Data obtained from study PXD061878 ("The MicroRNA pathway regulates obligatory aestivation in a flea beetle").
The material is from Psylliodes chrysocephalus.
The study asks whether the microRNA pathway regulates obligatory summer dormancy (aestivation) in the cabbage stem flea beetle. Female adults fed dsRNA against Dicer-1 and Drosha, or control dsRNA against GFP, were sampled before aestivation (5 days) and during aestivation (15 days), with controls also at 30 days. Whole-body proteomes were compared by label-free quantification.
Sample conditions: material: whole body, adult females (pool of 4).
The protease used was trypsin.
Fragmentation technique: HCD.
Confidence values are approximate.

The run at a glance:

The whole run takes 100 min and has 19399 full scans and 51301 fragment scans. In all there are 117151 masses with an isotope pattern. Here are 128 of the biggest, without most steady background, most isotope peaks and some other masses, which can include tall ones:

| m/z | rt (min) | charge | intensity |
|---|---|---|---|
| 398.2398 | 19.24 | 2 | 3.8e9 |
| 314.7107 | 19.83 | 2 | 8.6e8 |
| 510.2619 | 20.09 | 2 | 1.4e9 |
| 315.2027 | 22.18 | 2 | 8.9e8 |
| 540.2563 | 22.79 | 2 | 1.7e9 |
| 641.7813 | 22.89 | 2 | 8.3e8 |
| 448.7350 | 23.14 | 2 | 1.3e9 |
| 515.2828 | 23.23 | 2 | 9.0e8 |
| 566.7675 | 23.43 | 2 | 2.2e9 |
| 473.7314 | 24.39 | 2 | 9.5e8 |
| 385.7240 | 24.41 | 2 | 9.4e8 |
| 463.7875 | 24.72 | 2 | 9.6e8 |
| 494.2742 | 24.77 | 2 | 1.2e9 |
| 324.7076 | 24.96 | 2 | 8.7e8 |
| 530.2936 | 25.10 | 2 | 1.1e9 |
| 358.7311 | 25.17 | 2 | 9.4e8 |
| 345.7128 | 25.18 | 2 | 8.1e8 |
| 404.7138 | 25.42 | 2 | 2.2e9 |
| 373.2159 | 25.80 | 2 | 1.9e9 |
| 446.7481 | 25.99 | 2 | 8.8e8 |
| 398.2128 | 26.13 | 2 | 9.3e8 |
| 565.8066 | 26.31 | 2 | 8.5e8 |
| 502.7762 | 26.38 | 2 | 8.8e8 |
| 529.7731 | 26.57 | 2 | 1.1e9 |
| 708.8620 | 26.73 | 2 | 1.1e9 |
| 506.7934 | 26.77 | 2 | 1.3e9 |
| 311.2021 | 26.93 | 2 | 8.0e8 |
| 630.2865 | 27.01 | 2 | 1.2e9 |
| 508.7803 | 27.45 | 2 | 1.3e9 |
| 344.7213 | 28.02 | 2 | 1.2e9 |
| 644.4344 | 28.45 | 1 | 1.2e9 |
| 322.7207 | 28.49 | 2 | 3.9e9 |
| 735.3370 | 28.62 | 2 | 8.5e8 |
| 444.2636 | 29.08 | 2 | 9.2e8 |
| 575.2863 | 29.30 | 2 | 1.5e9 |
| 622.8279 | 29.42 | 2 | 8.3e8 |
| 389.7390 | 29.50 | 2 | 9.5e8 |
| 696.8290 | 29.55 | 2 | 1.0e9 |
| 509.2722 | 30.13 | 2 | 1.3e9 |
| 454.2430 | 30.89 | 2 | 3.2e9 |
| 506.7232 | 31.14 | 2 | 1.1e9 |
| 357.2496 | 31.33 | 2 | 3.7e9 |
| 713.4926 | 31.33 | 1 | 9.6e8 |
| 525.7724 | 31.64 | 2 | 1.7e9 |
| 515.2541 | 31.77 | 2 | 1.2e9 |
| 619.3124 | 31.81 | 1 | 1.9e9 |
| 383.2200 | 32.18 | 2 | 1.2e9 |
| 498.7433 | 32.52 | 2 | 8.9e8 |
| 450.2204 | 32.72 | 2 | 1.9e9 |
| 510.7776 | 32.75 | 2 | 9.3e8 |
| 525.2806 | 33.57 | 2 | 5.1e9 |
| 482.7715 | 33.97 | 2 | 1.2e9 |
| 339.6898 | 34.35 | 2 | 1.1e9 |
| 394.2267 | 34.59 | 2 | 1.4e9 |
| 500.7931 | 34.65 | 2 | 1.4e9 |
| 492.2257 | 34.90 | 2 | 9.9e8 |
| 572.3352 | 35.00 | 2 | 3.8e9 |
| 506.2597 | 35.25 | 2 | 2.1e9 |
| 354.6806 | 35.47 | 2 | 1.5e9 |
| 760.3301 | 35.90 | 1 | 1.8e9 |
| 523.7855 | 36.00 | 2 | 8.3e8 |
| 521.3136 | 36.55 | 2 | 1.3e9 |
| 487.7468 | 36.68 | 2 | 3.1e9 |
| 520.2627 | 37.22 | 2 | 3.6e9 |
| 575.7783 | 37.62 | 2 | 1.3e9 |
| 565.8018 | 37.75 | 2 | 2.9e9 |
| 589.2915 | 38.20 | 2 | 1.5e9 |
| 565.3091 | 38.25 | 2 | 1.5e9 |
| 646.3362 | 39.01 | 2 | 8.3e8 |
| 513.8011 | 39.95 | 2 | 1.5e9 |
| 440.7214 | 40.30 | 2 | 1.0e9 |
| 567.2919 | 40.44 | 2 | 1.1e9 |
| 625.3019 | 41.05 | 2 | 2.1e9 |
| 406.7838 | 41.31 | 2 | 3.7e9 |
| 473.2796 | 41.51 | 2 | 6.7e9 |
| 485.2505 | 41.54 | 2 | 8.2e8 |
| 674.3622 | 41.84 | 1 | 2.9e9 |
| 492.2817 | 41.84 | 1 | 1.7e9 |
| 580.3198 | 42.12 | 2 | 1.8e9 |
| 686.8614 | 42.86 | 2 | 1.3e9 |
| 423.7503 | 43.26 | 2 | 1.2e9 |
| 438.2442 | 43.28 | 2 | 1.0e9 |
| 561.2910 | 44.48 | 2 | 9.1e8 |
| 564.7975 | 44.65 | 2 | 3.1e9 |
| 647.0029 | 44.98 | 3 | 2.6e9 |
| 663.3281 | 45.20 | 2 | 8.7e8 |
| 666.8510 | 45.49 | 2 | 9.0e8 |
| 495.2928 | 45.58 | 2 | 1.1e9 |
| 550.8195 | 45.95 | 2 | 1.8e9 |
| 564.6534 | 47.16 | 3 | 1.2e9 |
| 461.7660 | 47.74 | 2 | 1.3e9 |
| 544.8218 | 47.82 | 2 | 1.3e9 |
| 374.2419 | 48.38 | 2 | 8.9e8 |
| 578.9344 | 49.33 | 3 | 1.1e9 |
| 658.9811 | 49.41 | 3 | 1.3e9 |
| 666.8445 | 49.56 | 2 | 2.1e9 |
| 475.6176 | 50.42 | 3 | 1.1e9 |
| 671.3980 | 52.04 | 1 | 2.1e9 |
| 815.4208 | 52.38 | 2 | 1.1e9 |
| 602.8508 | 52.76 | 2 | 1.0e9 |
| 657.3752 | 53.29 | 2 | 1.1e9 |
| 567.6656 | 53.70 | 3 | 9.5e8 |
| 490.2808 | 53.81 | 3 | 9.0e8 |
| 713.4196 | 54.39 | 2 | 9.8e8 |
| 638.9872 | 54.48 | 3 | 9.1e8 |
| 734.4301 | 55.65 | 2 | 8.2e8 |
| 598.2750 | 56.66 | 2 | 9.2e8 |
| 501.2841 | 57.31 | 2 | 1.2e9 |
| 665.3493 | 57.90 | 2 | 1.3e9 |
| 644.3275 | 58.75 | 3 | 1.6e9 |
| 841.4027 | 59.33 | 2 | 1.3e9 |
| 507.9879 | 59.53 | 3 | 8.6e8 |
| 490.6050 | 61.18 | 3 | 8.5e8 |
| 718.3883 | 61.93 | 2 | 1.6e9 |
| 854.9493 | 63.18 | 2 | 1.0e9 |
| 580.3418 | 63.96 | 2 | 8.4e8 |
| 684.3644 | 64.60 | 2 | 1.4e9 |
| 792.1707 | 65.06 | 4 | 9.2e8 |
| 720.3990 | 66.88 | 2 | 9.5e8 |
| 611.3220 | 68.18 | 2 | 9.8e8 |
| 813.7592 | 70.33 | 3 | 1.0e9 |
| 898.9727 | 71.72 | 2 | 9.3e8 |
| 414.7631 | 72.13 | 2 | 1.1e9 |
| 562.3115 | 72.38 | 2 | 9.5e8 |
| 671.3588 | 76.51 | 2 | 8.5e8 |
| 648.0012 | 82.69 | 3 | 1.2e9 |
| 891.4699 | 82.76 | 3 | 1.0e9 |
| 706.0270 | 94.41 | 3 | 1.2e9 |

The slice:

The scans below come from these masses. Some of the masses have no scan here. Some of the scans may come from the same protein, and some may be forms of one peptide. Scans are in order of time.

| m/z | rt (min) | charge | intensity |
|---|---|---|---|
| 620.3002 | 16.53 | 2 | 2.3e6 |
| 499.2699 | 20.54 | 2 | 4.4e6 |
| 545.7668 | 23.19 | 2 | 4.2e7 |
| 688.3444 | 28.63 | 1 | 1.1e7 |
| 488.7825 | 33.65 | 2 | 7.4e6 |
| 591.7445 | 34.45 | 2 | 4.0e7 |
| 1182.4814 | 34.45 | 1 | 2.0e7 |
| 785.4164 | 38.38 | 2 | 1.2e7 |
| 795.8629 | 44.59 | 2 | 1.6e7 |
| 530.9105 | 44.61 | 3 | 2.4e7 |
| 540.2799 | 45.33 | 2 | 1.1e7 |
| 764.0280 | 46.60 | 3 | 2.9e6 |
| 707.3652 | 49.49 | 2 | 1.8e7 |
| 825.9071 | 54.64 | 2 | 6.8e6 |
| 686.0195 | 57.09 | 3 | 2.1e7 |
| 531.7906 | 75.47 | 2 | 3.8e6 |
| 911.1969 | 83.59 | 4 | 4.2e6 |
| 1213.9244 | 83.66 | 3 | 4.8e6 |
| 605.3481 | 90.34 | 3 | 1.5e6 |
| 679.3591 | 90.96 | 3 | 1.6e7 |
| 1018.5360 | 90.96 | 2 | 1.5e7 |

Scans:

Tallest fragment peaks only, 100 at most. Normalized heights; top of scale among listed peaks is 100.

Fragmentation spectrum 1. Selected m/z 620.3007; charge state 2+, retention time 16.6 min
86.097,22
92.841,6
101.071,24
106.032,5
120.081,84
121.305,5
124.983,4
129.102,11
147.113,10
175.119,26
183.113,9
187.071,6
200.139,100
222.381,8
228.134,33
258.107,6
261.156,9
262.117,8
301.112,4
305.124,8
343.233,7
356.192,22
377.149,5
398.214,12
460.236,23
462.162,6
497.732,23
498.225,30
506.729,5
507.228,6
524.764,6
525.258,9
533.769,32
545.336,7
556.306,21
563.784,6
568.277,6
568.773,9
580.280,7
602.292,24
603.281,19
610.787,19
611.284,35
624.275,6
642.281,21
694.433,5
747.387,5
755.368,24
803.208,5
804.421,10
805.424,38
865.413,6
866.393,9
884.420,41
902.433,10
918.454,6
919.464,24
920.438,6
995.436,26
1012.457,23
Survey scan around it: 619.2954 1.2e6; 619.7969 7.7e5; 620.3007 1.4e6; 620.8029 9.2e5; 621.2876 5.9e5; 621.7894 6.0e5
Marked peaks: imm L/I 86.097, imm Q 101.071, y1-H2O 129.102, y1 147.113, a2 200.139, b2 228.134, int. QE 258.107, y2 261.156, b3 356.192, y3 398.214, y8-H2O^2 497.732, y8-NH3^2 498.225, y8^2 506.729, y8^2 iso1 507.228, y5-H2O 624.275, y5 642.281, y6 755.368, y7-H2O 866.393, y7 884.420, y8-NH3 995.436, y8 1012.457
Suggested sequence: NLQEIEDHNK, confident
From: Uncharacterized protein (PSYICH_LOCUS1819, A0A9P0G8H0)

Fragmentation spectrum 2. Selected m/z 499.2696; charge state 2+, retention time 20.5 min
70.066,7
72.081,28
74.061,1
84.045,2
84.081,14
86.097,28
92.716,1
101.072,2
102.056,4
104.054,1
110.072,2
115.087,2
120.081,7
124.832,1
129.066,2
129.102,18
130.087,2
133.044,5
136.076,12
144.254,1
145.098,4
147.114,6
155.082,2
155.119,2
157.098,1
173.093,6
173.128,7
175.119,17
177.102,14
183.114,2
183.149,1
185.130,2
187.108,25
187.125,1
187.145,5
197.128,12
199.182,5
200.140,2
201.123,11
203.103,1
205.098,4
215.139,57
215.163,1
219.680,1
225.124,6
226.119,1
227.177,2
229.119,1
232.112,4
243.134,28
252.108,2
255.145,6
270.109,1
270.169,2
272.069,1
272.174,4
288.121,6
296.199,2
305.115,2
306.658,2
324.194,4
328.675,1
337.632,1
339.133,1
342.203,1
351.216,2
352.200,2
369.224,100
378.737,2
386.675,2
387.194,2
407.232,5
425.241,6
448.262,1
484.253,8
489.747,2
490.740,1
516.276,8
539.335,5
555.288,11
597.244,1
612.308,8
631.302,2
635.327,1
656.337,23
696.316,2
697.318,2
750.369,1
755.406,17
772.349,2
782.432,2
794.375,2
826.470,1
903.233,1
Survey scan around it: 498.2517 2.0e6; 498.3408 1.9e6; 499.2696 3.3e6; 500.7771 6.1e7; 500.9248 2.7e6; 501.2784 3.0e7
Marked peaks: imm P 70.066, imm V 72.081, imm T 74.061, imm E-H2O 84.045, imm L/I 86.097, a1 102.056, int. TA-CO 145.098, int. TA-H2O 155.082, int. TA 173.093, int. VT-CO 173.128, y1 175.119, int. VT-H2O 183.114, int. VT 201.123, a2 215.139, b2-H2O 225.124, b2 243.134, y2-NH3 255.145, int. TAD-H2O 270.109, y2 272.174, int. TAD 288.121, b3-H2O 324.194, y6^2 328.675, b3 342.203, y3-H2O 351.216, y3-NH3 352.200, y3 369.224, b4-H2O 425.241, y4 484.253, y5 555.288, y6 656.337, y7 755.406
Suggested sequence: EIVTADPPR, confident
From: H15 domain-containing protein (PSYICH_LOCUS8356, A0A9P0CY03)

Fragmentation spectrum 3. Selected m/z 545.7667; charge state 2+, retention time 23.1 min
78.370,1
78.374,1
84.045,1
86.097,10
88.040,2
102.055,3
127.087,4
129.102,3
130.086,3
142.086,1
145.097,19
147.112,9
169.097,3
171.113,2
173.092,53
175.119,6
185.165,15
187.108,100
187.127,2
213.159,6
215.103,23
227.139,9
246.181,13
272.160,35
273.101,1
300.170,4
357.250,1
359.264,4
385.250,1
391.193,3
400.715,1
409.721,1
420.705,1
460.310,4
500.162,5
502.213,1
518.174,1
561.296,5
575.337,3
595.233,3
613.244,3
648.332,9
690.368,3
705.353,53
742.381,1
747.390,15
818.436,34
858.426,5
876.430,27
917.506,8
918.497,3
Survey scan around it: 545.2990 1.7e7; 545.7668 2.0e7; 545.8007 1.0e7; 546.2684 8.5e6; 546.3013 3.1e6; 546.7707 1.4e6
Marked peaks: imm E-H2O 84.045, imm L/I 86.097, a1 88.040, imm E 102.055, y1-H2O 129.102, y1-NH3 130.086, y1 147.112, int. IV-CO 185.165, a2 187.108, int. IV 213.159, b2 215.103, y2 246.181, y3 359.264, y4 460.310, y5 575.337, y6 690.368, y7 747.390, y8-H2O 858.426, y8 876.430
Suggested sequence: DVEGDDTIVK, confident
From: K Homology domain-containing protein (PSYICH_LOCUS2479, A0A9P0G957)
Probable co-eluting peptide: TAVIGSGISER, 2+, precursor 545.30. Ions: b2 173.092, y1 175.119, b3 272.160, y3 391.193, y5 561.296, y6 648.332, y7 705.353, y8 818.436, y9 917.506

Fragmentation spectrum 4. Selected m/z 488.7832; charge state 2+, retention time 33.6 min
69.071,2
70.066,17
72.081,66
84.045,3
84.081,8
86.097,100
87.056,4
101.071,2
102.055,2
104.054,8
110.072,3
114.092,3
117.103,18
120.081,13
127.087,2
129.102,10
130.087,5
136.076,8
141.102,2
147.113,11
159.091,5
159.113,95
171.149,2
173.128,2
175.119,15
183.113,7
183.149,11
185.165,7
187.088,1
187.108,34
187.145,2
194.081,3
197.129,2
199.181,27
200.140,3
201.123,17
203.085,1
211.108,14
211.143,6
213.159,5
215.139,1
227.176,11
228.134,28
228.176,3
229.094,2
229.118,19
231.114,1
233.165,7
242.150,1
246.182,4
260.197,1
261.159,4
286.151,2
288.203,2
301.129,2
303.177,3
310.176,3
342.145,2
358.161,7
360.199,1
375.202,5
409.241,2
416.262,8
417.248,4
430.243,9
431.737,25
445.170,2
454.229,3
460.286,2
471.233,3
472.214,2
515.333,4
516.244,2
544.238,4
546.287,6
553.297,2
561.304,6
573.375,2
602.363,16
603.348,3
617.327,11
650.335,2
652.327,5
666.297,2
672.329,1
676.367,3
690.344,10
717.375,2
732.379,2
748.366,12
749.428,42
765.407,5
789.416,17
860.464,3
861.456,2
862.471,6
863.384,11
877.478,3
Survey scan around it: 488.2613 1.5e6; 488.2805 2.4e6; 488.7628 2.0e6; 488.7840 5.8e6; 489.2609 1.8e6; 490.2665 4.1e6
Marked peaks: imm V 72.081, imm Q-NH3 84.045, imm L/I 86.097, imm Q 101.071, imm F 120.081, y1 175.119, a2 200.140, b2-NH3 211.108, b2 228.134, y2-NH3 286.151, y2 303.177, b3 375.202, y3 416.262, y7-H2O^2 430.243, y4 515.333, b5 561.304, y5 602.363, y6 749.428, y7-NH3 860.464
Suggested sequence: VQFSVLQR, confident
From: Hepatocyte growth factor-regulated tyrosine kinase substrate (PSYICH_LOCUS5142, A0A9P0CTM5)

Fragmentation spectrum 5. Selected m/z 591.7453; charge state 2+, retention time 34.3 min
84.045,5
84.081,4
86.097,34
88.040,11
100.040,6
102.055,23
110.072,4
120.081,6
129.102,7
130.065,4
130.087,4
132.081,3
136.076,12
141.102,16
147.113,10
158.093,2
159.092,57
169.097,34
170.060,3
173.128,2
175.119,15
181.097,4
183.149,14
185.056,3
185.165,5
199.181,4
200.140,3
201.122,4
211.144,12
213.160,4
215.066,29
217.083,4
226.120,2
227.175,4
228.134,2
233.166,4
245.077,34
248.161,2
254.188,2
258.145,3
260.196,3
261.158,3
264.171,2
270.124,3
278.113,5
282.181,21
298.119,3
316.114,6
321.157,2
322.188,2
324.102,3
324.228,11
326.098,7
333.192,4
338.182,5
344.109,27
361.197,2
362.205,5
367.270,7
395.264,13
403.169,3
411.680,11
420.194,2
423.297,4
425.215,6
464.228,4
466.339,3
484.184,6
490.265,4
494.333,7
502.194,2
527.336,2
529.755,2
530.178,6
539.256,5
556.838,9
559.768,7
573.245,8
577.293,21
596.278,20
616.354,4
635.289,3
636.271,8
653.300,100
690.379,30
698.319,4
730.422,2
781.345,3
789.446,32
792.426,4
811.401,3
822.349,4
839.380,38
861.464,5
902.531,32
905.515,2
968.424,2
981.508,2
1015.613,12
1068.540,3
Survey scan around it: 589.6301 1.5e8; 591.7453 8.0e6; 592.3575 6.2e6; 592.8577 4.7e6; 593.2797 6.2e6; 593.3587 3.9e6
Marked peaks: imm E-H2O 84.045, imm D 88.040, b1 100.040, imm E 102.055, imm Y 136.076, y1-NH3 158.093, imm W 159.092, y1 175.119, b2 215.066, a3 316.114, y2-NH3 321.157, b3-H2O 326.098, y2 338.182, b3 344.109, y7-NH3^2 411.680, y7^2 420.194, y3 425.215, y4 539.256, y5 596.278, y6-H2O 635.289, y6-NH3 636.271, y6 653.300, y7-NH3 822.349, y7 839.380, y8 968.424
Suggested sequence: (+42.01)-GDEWGGNSYR, confident
From: K Homology domain-containing protein (PSYICH_LOCUS2479, A0A9P0G957)

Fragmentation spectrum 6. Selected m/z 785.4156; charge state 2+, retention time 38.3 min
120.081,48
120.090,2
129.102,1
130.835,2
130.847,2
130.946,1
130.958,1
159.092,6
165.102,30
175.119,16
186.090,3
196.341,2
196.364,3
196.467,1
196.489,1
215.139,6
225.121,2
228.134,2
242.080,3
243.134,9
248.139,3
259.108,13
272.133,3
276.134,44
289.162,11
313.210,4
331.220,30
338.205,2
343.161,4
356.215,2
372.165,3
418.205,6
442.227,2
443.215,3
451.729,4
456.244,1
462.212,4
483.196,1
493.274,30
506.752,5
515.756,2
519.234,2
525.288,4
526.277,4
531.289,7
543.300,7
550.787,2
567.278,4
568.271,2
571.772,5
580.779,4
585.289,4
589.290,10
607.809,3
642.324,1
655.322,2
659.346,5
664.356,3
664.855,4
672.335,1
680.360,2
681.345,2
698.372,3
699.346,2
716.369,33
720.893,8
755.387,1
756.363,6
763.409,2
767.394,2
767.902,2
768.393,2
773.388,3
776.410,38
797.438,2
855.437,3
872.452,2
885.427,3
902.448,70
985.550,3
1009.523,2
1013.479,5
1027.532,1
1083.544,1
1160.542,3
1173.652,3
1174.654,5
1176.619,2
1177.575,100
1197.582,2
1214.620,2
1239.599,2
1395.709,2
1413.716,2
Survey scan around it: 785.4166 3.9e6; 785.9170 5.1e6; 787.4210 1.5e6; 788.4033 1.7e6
Marked peaks: y1 175.119, a2 215.139, b2-H2O 225.121, b2 243.134, y2-H2O 313.210, y2 331.220, b3-H2O 338.205, int. IND 343.161, b3 356.215, int. NDLV 442.227, int. LIND 456.244, y8^2 493.274, y4-H2O 525.288, y4-NH3 526.277, y4 543.300, y9^2 550.787, b5-H2O 567.278, b5 585.289, y10^2 607.809, y5-NH3 655.322, y11^2 664.356, y11^2 iso1 664.855, y5 672.335, b6-H2O 680.360, b6-NH3 681.345, b6 698.372, y12^2 720.893, y6-H2O 755.387, y6-NH3 756.363, y6 773.388, prec-H2O^2 776.410, b7 797.438, y7-NH3 855.437, y7 872.452, y8 985.550, b9-H2O 1009.523, b9 1027.532, y9-NH3 1083.544, y10-NH3 1197.582, y10 1214.620, b11 1239.599, b12 1395.709
Suggested sequence: ELINDLVTEPDRR, confident
From: K Homology domain-containing protein (PSYICH_LOCUS2479, A0A9P0G957)

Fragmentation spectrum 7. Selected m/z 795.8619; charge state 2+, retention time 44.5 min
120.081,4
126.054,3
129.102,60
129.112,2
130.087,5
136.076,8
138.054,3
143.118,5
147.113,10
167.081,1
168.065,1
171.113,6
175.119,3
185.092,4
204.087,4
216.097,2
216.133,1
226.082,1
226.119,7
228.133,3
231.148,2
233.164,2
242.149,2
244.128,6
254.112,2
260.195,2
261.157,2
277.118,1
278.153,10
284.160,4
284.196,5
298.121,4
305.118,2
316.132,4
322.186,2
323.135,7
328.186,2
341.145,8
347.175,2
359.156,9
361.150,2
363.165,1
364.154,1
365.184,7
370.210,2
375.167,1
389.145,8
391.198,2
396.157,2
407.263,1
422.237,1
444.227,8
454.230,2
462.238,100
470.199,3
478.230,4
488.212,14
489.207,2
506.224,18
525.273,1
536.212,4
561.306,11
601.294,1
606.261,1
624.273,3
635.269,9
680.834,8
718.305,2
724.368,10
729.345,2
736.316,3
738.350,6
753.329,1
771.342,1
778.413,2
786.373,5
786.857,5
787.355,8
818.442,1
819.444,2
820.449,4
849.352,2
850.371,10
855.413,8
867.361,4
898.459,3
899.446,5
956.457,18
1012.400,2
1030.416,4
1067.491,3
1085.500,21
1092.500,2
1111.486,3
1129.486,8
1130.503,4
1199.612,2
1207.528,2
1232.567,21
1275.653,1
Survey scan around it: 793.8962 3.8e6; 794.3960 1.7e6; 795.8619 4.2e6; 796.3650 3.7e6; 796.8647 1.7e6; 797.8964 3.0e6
Marked peaks: imm F 120.081, y1-H2O 129.102, y1-NH3 130.087, imm Y 136.076, y1 147.113, int. PS-H2O 167.081, int. PS 185.092, int. DK-CO 216.133, int. DK 244.128, int. FE 277.118, y2 278.153, int. VPS 284.160, int. PSM-H2O 298.121, int. PSM 316.132, b3-H2O 341.145, y3-H2O 347.175, b3 359.156, y3 365.184, int. DKF 391.198, int. TMY 396.157, y4-H2O 444.227, y4 462.238, a4 478.230, b4-H2O 488.212, b4 506.224, y5 561.306, b5 635.269, y11^2 680.834, b6-H2O 718.305, y6 724.368, y12-H2O^2 729.345, b6 736.316, y12^2 738.350, prec-H2O^2 786.857, prec-NH3^2 787.355, b7-H2O 849.352, y7 855.413, b7 867.361, y8 956.457, b8-H2O 1012.400, b8 1030.416, y9-H2O 1067.491, y9 1085.500, b9 1129.486, y10 1232.567
Suggested sequence: DDKFETMYVPSMK, confident
From: K Homology domain-containing protein (PSYICH_LOCUS2479, A0A9P0G957)

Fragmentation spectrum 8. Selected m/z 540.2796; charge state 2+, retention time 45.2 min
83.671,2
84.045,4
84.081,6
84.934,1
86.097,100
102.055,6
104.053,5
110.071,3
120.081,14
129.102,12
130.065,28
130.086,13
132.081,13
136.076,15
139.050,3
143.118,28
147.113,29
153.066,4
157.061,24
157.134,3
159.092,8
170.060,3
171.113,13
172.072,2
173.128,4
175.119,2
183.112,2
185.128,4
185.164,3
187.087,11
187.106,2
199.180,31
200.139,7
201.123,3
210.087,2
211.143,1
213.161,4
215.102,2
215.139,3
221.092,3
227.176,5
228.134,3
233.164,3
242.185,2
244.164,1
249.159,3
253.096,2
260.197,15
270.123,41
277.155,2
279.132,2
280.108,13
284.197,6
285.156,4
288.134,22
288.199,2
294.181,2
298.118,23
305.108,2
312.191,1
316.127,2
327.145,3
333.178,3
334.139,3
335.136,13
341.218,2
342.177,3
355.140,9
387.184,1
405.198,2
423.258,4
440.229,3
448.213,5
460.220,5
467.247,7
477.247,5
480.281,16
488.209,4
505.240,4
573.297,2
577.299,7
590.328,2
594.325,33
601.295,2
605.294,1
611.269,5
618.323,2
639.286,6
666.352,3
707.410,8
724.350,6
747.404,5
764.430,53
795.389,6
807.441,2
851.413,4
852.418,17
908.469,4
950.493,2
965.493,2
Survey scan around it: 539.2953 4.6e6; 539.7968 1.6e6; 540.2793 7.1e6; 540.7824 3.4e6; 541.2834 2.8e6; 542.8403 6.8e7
Marked peaks: imm E-H2O 84.045, imm K-NH3 84.081, imm L/I 86.097, a1 102.055, y1-H2O 129.102, y1-NH3 130.086, imm Y 136.076, int. GL-CO 143.118, y1 147.113, imm W 159.092, int. GL 171.113, int. NG 172.072, int. LN-CO 200.139, int. GY 221.092, int. LN 228.134, y2-H2O 242.185, int. YI-CO 249.159, y2 260.197, int. YI 277.155, int. GLN 285.156, a2 288.134, b2-H2O 298.118, b2 316.127, int. NGY 335.136, int. GLNG 342.177, b3-H2O 355.140, y3 423.258, y8-NH3^2 467.247, y4 480.281, y5-NH3 577.299, y5 594.325, b6-H2O 639.286, y6 707.410, y7-NH3 747.404, y7 764.430
Suggested sequence: EWGLNGYIK, confident
From: Uncharacterized protein (PSYICH_LOCUS1819, A0A9P0G8H0)

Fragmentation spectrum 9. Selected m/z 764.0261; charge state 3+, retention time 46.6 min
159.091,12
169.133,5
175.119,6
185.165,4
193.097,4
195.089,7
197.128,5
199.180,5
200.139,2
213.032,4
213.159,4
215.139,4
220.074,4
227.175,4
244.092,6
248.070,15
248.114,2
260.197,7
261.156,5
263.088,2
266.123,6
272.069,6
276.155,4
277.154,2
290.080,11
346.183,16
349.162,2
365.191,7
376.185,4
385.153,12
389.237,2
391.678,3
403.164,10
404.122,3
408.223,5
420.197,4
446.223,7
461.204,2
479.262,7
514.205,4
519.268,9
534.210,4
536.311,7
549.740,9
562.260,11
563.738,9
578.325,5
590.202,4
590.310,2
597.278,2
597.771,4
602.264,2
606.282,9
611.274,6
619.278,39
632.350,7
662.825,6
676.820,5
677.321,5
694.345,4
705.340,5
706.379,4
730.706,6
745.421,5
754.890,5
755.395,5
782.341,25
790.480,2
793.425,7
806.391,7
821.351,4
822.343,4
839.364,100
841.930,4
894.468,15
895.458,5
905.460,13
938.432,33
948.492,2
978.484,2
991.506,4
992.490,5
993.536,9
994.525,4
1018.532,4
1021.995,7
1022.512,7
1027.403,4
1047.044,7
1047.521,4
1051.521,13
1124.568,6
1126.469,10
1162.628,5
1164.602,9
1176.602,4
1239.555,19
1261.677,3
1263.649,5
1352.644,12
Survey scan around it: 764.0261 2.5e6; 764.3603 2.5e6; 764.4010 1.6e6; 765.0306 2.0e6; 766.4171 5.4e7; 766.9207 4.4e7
Marked peaks: imm W 159.091, y1 175.119, int. VL-CO 185.165, int. LL-CO 199.180, int. VL 213.159, a2 220.074, int. LL 227.175, b2 248.070, y3 346.183, int. PNH 349.162, y7^2 391.678, b4-H2O 404.122, int. PNHA 420.197, y4 461.204, b9^2 514.205, int. PNHAV 519.268, y5 562.260, b10^2 563.738, b5-H2O 590.202, b11-H2O^2 611.274, y6 619.278, int. PNHAVL 632.350, b12^2 676.820, b12^2 iso1 677.321, y7 782.341, y8-H2O 821.351, y8-NH3 822.343, y8 839.364, y16^2 841.930, y9 938.432, y18^2 978.484, y19^2 1021.995, b9 1027.403, y10 1051.521, b10 1126.469, y11 1164.602, b11 1239.555, y12 1263.649, b12 1352.644
Suggested sequence: SC(+57.02)SSWPNHAVLLVGYGTDNGR, confident
From: Uncharacterized protein (PSYICH_LOCUS1819, A0A9P0G8H0)

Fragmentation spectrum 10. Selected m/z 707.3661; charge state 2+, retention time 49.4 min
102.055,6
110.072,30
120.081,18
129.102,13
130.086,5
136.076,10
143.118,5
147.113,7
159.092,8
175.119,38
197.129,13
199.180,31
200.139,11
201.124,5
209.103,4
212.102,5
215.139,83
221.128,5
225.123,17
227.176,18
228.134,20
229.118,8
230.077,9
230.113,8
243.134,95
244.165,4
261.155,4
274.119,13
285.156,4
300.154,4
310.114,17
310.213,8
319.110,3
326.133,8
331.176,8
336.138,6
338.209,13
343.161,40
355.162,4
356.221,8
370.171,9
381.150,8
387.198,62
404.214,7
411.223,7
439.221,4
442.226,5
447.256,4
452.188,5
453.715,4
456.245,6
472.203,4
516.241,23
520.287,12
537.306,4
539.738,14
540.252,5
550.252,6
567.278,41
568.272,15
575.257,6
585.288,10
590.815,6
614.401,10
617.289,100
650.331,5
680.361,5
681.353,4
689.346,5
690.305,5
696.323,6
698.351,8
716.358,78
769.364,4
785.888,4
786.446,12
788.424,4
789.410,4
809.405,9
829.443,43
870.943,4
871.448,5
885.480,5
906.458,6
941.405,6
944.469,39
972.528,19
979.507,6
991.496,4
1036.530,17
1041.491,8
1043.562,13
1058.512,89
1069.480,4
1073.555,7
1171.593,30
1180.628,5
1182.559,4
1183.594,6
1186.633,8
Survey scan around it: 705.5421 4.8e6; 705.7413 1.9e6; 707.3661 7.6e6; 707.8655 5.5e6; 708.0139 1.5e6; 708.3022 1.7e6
Compared with scan 6, this peptide measures about 156.10 Da lighter. Shared peaks include that scan's b2, b3, b5 and y1. Shifted by that mass: that scan's y4 to 387.198 (y3 here), y5 to 516.241 (y4 here), y6 to 617.289 (y5 here), y7 to 716.358 (y6 here), y8 to 829.443 (y7 here).
Marked peaks: a1 102.055, y1 175.119, int. LI-CO 199.180, int. IN-CO 200.139, int. VT 201.124, a2 215.139, b2-H2O 225.123, int. LI 227.176, int. IN 228.134, int. DL 229.118, int. ND 230.077, b2 243.134, b3-H2O 338.209, int. IND 343.161, b3 356.221, y3-NH3 370.171, y3 387.198, int. LIND 456.245, y4 516.241, b5-H2O 567.278, b5 585.288, y5 617.289, b6-H2O 680.361, y6 716.358, y7 829.443, y8 944.469, y9-NH3 1041.491, y9 1058.512, y10 1171.593
Suggested sequence: ELINDLVTEPDR, confident
From: K Homology domain-containing protein (PSYICH_LOCUS2479, A0A9P0G957)

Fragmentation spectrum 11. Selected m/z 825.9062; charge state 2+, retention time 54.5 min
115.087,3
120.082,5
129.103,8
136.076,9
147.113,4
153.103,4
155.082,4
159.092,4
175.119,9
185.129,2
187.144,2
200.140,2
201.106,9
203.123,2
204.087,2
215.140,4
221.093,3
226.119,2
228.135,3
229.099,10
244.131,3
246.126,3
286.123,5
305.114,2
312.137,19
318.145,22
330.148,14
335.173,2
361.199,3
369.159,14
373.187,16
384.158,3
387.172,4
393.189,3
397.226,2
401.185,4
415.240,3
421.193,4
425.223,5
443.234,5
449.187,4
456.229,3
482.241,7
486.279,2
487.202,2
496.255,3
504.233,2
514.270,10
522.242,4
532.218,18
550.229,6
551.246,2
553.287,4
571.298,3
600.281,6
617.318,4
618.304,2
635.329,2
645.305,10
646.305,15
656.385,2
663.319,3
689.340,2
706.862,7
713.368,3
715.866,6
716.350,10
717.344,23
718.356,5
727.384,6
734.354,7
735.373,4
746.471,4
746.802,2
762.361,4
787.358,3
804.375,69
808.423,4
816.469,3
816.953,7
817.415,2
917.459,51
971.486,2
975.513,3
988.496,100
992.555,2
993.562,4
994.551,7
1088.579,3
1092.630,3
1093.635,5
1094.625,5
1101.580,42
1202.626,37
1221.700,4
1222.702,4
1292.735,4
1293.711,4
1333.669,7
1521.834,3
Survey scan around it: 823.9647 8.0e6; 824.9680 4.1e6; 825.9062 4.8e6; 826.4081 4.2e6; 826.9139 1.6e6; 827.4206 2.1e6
Marked peaks: imm Y 136.076, int. GP 155.082, imm W 159.092, y1 175.119, int. IA 185.129, int. TI-CO 187.144, int. PM-CO 201.106, int. TI 215.140, b2 221.093, int. PM 229.099, int. GPM 286.123, int. PMT-H2O 312.137, b3 318.145, int. PMT 330.148, y2 361.199, int. GPMT 387.172, a4 421.193, int. PMTI 443.234, b4 449.187, int. PMTIA 514.270, a5 522.242, b5-H2O 532.218, b5 550.229, b6-H2O 645.305, y5 646.305, b6 663.319, y13-H2O^2 706.862, y13^2 715.866, b7-H2O 716.350, y6 717.344, b7 734.354, y14-H2O^2 735.373, y7 804.375, y8 917.459, y9 988.496, y10 1101.580, y11 1202.626, y12 1333.669
Suggested sequence: YGPMTIAISANGNWR, confident
From: Uncharacterized protein (PSYICH_LOCUS1819, A0A9P0G8H0)

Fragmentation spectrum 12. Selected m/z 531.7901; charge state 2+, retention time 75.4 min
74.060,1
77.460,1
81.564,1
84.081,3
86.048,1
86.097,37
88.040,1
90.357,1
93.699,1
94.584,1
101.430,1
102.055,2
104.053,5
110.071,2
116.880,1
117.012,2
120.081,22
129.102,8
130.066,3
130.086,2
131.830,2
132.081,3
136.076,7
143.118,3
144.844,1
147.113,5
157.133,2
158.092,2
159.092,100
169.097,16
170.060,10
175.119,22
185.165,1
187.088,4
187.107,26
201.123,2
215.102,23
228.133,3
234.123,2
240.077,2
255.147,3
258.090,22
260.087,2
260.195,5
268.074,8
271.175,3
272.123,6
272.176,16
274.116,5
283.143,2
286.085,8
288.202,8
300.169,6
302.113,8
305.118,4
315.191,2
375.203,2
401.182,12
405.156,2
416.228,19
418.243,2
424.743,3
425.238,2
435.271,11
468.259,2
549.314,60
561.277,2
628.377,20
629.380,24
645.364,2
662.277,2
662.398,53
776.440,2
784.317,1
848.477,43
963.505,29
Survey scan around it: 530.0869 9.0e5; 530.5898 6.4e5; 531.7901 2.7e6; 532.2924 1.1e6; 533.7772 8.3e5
Marked peaks: imm L/I 86.097, imm D 88.040, imm F 120.081, y1-NH3 158.092, imm W 159.092, y1 175.119, a2 187.107, b2 215.102, int. LN 228.133, y2-NH3 271.175, int. WL-CO 272.176, int. DW-CO 274.116, y2 288.202, int. WL 300.169, int. DW 302.113, int. LNF 375.203, b3 401.182, y6-NH3^2 416.228, y3-NH3 418.243, y6^2 424.743, y3 435.271, y4 549.314, y5 662.398, y6 848.477, y7 963.505
Suggested sequence: VDWLNFLR, confident
From: Uncharacterized protein (PSYICH_LOCUS12001, A0A9P0D0J7)

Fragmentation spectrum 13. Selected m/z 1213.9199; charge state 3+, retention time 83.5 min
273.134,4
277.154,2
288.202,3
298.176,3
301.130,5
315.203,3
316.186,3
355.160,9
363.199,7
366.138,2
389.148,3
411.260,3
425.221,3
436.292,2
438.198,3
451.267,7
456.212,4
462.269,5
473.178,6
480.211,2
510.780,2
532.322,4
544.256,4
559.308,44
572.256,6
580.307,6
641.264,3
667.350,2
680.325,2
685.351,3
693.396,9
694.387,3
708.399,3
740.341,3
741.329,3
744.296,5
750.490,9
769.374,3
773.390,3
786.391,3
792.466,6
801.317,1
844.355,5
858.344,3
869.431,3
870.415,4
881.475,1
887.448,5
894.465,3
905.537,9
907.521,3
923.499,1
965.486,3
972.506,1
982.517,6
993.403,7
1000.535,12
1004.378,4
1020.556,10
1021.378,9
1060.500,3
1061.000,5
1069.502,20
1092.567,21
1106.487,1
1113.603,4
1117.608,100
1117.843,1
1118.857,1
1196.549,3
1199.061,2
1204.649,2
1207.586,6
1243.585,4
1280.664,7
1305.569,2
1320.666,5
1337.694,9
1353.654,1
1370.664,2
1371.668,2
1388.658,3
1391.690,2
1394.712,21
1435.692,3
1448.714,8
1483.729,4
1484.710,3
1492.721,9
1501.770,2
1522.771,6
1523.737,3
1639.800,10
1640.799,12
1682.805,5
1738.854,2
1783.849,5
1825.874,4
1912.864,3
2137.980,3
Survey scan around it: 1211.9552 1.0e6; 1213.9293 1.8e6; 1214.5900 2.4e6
Marked peaks: int. YL 277.154, y2 288.202, b3-H2O 298.176, b3 316.186, int. PQE 355.160, int. IDC(+57.02) 389.148, b4-H2O 411.260, int. PPMV 425.221, y3 451.267, int. PQET 456.212, y8^2 510.780, y9^2 559.308, y4 580.307, int. PPMVLE 667.350, y5 693.396, int. PQETC(+57.02)Q 744.296, b7 773.390, y6 792.466, b8-H2O 869.431, b8-NH3 870.415, b8 887.448, y7 923.499, b9-H2O 982.517, b9 1000.535, y8 1020.556, y18-H2O^2 1060.500, y18-NH3^2 1061.000, y18^2 1069.502, b10 1113.603, y9 1117.608, prec-H2O^3 1207.586, y10 1280.664, y11-NH3 1320.666, y11 1337.694, b12-H2O 1370.664, b12-NH3 1371.668, b12 1388.658, y12 1394.712, b13-H2O 1483.729, b13-NH3 1484.710, b13 1501.770, y13 1522.771, y14 1682.805, y15 1783.849, y16 1912.864, y18 2137.980
Suggested sequence: TITLSEQNLIDC(+57.02)LPQETC(+57.02)QGGYPPMVLEYLR picked at isotope +1, confident
From: Uncharacterized protein (PSYICH_LOCUS1819, A0A9P0G8H0)

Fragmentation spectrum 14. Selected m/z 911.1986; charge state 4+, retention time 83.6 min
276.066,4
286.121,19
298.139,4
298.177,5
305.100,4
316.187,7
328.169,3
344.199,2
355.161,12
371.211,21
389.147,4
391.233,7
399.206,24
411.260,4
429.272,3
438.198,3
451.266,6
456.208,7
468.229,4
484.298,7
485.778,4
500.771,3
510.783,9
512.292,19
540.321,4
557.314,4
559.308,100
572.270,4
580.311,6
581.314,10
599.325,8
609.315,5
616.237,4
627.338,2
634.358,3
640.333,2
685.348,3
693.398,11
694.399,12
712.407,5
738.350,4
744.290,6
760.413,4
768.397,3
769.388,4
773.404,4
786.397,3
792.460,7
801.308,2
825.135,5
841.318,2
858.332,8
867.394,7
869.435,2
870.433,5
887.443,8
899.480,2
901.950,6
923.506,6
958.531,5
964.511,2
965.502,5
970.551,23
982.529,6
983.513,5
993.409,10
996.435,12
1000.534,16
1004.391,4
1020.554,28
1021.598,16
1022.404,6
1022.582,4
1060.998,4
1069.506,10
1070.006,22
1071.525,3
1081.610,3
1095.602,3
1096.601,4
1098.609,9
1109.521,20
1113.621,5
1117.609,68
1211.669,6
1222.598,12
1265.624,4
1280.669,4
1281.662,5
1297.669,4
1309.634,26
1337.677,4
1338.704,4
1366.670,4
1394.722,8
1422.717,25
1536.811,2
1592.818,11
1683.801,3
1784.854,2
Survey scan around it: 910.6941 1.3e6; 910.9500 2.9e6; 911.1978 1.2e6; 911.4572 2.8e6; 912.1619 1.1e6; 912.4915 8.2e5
Marked peaks: int. DC(+57.02) 276.066, b3-H2O 298.177, b3 316.187, int. PMV 328.169, int. MVL 344.199, int. PQE 355.161, int. IDC(+57.02) 389.147, b4-H2O 411.260, b4 429.272, y3 451.266, int. PQET 456.208, y8^2 510.783, y9^2 559.308, y4 580.311, y4 iso1 581.314, int. PQETC(+57.02) 616.237, b6-H2O 627.338, y5 693.398, y5 iso1 694.399, b7 773.404, y6 792.460, b8-H2O 869.435, b8-NH3 870.433, b8 887.443, y7 923.506, b9-H2O 982.529, b9-NH3 983.513, b9 1000.534, y8 1020.554, y18-NH3^2 1060.998, y18^2 1069.506, y18^2 iso1 1070.006, b10-H2O 1095.602, b10-NH3 1096.601, b10 1113.621, y9 1117.609, y10 1280.669, y10 iso1 1281.662, y11 1337.677, y12 1394.722
Suggested sequence: TITLSEQNLIDC(+57.02)LPQETC(+57.02)QGGYPPMVLEYLR picked at isotope +3, confident
From: Uncharacterized protein (PSYICH_LOCUS1819, A0A9P0G8H0)

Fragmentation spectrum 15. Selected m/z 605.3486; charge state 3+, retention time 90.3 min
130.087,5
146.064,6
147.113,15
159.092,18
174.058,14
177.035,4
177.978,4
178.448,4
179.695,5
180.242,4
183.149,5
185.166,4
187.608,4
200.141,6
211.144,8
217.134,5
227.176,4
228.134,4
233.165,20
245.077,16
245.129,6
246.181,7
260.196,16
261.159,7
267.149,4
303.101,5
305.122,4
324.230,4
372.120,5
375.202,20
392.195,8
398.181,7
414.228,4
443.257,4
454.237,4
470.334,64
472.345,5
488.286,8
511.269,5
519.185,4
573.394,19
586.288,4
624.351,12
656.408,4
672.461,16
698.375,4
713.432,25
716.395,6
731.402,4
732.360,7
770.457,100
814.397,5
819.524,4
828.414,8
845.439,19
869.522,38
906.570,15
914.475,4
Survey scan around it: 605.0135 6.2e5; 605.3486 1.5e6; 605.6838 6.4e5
Marked peaks: y1-NH3 130.087, y1 147.113, imm W 159.092, int. PI-CO 183.149, int. NL-CO 200.141, int. PI 211.144, int. LL 227.176, int. NL 228.134, a2 233.165, int. DE 245.077, y2 260.196, b2 261.159, int. PIL 324.230, b3 375.202, int. GGWP 398.181, y4 470.334, b4 488.286, y5 656.408, y6 713.432, b6 716.395, y7 770.457, b7-NH3 828.414, b7 845.439, y8 869.522
Suggested sequence: IFNLLDEVVGGWPILK picked at isotope +1, confident
From: Uncharacterized protein (PSYICH_LOCUS12001, A0A9P0D0J7)

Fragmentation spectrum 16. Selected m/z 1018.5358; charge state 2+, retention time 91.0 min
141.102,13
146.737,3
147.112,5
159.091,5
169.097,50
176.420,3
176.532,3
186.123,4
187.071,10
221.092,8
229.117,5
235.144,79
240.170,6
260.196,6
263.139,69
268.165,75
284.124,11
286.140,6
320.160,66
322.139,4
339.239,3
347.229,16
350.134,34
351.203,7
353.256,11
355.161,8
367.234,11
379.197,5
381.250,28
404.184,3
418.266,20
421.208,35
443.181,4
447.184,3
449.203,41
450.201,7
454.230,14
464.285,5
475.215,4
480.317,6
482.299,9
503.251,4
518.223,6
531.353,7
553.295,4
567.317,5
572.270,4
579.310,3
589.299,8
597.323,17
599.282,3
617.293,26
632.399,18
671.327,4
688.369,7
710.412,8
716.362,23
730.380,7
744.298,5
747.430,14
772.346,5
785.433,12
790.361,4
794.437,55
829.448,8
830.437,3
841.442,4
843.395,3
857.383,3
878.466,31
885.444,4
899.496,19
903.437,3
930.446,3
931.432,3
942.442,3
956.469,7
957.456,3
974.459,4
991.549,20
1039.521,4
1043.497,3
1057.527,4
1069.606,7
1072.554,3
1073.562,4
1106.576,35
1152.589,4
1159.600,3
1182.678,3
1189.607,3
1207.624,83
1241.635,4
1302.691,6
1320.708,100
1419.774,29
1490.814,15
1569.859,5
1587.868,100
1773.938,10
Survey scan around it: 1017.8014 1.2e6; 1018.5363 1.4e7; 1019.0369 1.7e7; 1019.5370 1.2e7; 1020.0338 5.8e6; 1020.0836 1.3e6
Marked peaks: int. PA-CO 141.102, y1 147.112, int. PA 169.097, int. GE 187.071, int. YG 221.092, int. DI 229.117, a2 235.144, y2 260.196, b2 263.139, int. PAV 268.165, int. GEP 284.124, b3 320.160, y3 347.229, int. YGE 350.134, int. GEPA 355.161, int. PAVL 381.250, y4 418.266, a4 421.208, int. YGEP 447.184, b4 449.203, int. PAVLT 482.299, y5 531.353, a6 589.299, int. PAVLTD 597.323, b6-H2O 599.282, b6 617.293, y6 632.399, a7 688.369, b7 716.362, y7 747.430, y15-H2O^2 785.433, y15^2 794.437, b8 829.448, y8 878.466, y9 991.549, y10 1106.576, y11-H2O 1189.607, y11 1207.624, y12-H2O 1302.691, y12 1320.708, y13 1419.774, y14 1490.814, y15-H2O 1569.859, y15 1587.868, y17 1773.938
Suggested sequence: VYGEPAVLTDIMDTIASLK, confident
From: H15 domain-containing protein (PSYICH_LOCUS8356, A0A9P0CY03)

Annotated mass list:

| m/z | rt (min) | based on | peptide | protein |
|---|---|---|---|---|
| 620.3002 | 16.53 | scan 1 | NLQEIEDHNK | Uncharacterized protein (A0A9P0G8H0) |
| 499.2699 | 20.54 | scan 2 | EIVTADPPR | H15 domain-containing protein (A0A9P0CY03) |
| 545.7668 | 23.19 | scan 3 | DVEGDDTIVK | K Homology domain-containing protein (A0A9P0G957) |
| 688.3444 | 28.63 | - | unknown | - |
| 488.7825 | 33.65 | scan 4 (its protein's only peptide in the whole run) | VQFSVLQR | Hepatocyte growth factor-regulated tyrosine kinase substrate (A0A9P0CTM5) (rests on one peptide) |
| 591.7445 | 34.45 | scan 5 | (+42.01)-GDEWGGNSYR | K Homology domain-containing protein (A0A9P0G957) |
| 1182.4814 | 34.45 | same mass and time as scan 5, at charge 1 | (+42.01)-GDEWGGNSYR | K Homology domain-containing protein (A0A9P0G957) |
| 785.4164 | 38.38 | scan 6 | ELINDLVTEPDRR | K Homology domain-containing protein (A0A9P0G957) |
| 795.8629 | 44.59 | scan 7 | DDKFETMYVPSMK | K Homology domain-containing protein (A0A9P0G957) |
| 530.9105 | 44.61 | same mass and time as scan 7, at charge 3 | DDKFETMYVPSMK | K Homology domain-containing protein (A0A9P0G957) |
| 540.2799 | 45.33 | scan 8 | EWGLNGYIK | Uncharacterized protein (A0A9P0G8H0) |
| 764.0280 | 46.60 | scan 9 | SC(+57.02)SSWPNHAVLLVGYGTDNGR | Uncharacterized protein (A0A9P0G8H0) |
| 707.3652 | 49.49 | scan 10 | ELINDLVTEPDR | K Homology domain-containing protein (A0A9P0G957) |
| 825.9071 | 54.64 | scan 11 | YGPMTIAISANGNWR | Uncharacterized protein (A0A9P0G8H0) |
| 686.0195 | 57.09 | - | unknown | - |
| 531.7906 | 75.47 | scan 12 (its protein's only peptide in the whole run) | VDWLNFLR | Uncharacterized protein (A0A9P0D0J7) (rests on one peptide) |
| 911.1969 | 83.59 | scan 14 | TITLSEQNLIDC(+57.02)LPQETC(+57.02)QGGYPPMVLEYLR picked at isotope +3 | Uncharacterized protein (A0A9P0G8H0) |
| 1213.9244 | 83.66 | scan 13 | TITLSEQNLIDC(+57.02)LPQETC(+57.02)QGGYPPMVLEYLR picked at isotope +1 | Uncharacterized protein (A0A9P0G8H0) |
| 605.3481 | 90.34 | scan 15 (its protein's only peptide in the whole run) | IFNLLDEVVGGWPILK picked at isotope +1 | Uncharacterized protein (A0A9P0D0J7) (rests on one peptide) |
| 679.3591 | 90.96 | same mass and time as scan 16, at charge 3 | VYGEPAVLTDIMDTIASLK | H15 domain-containing protein (A0A9P0CY03) |
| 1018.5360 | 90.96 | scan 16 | VYGEPAVLTDIMDTIASLK | H15 domain-containing protein (A0A9P0CY03) |

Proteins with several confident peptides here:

- Scans 1, 8, 9, 11, 13 and 14: 5 peptides of Uncharacterized protein (PSYICH_LOCUS1819, A0A9P0G8H0). These scans cover residues 51-60, 152-182, 235-249, 260-280 and 292-300 of its 320 residues.
- Scans 2 and 16: 2 peptides of H15 domain-containing protein (PSYICH_LOCUS8356, A0A9P0CY03). These scans cover residues 2-20 and 274-282 of its 327 residues.
- Scans 3, 5, 6, 7 and 10: 5 peptides of K Homology domain-containing protein (PSYICH_LOCUS2479, A0A9P0G957). These scans cover residues 2-11, 62-74, 102-111 and 124-136 of its 137 residues.
- Scans 12 and 15: 2 peptides of Uncharacterized protein (PSYICH_LOCUS12001, A0A9P0D0J7). These scans cover residues 146-161 and 294-301 of its 722 residues.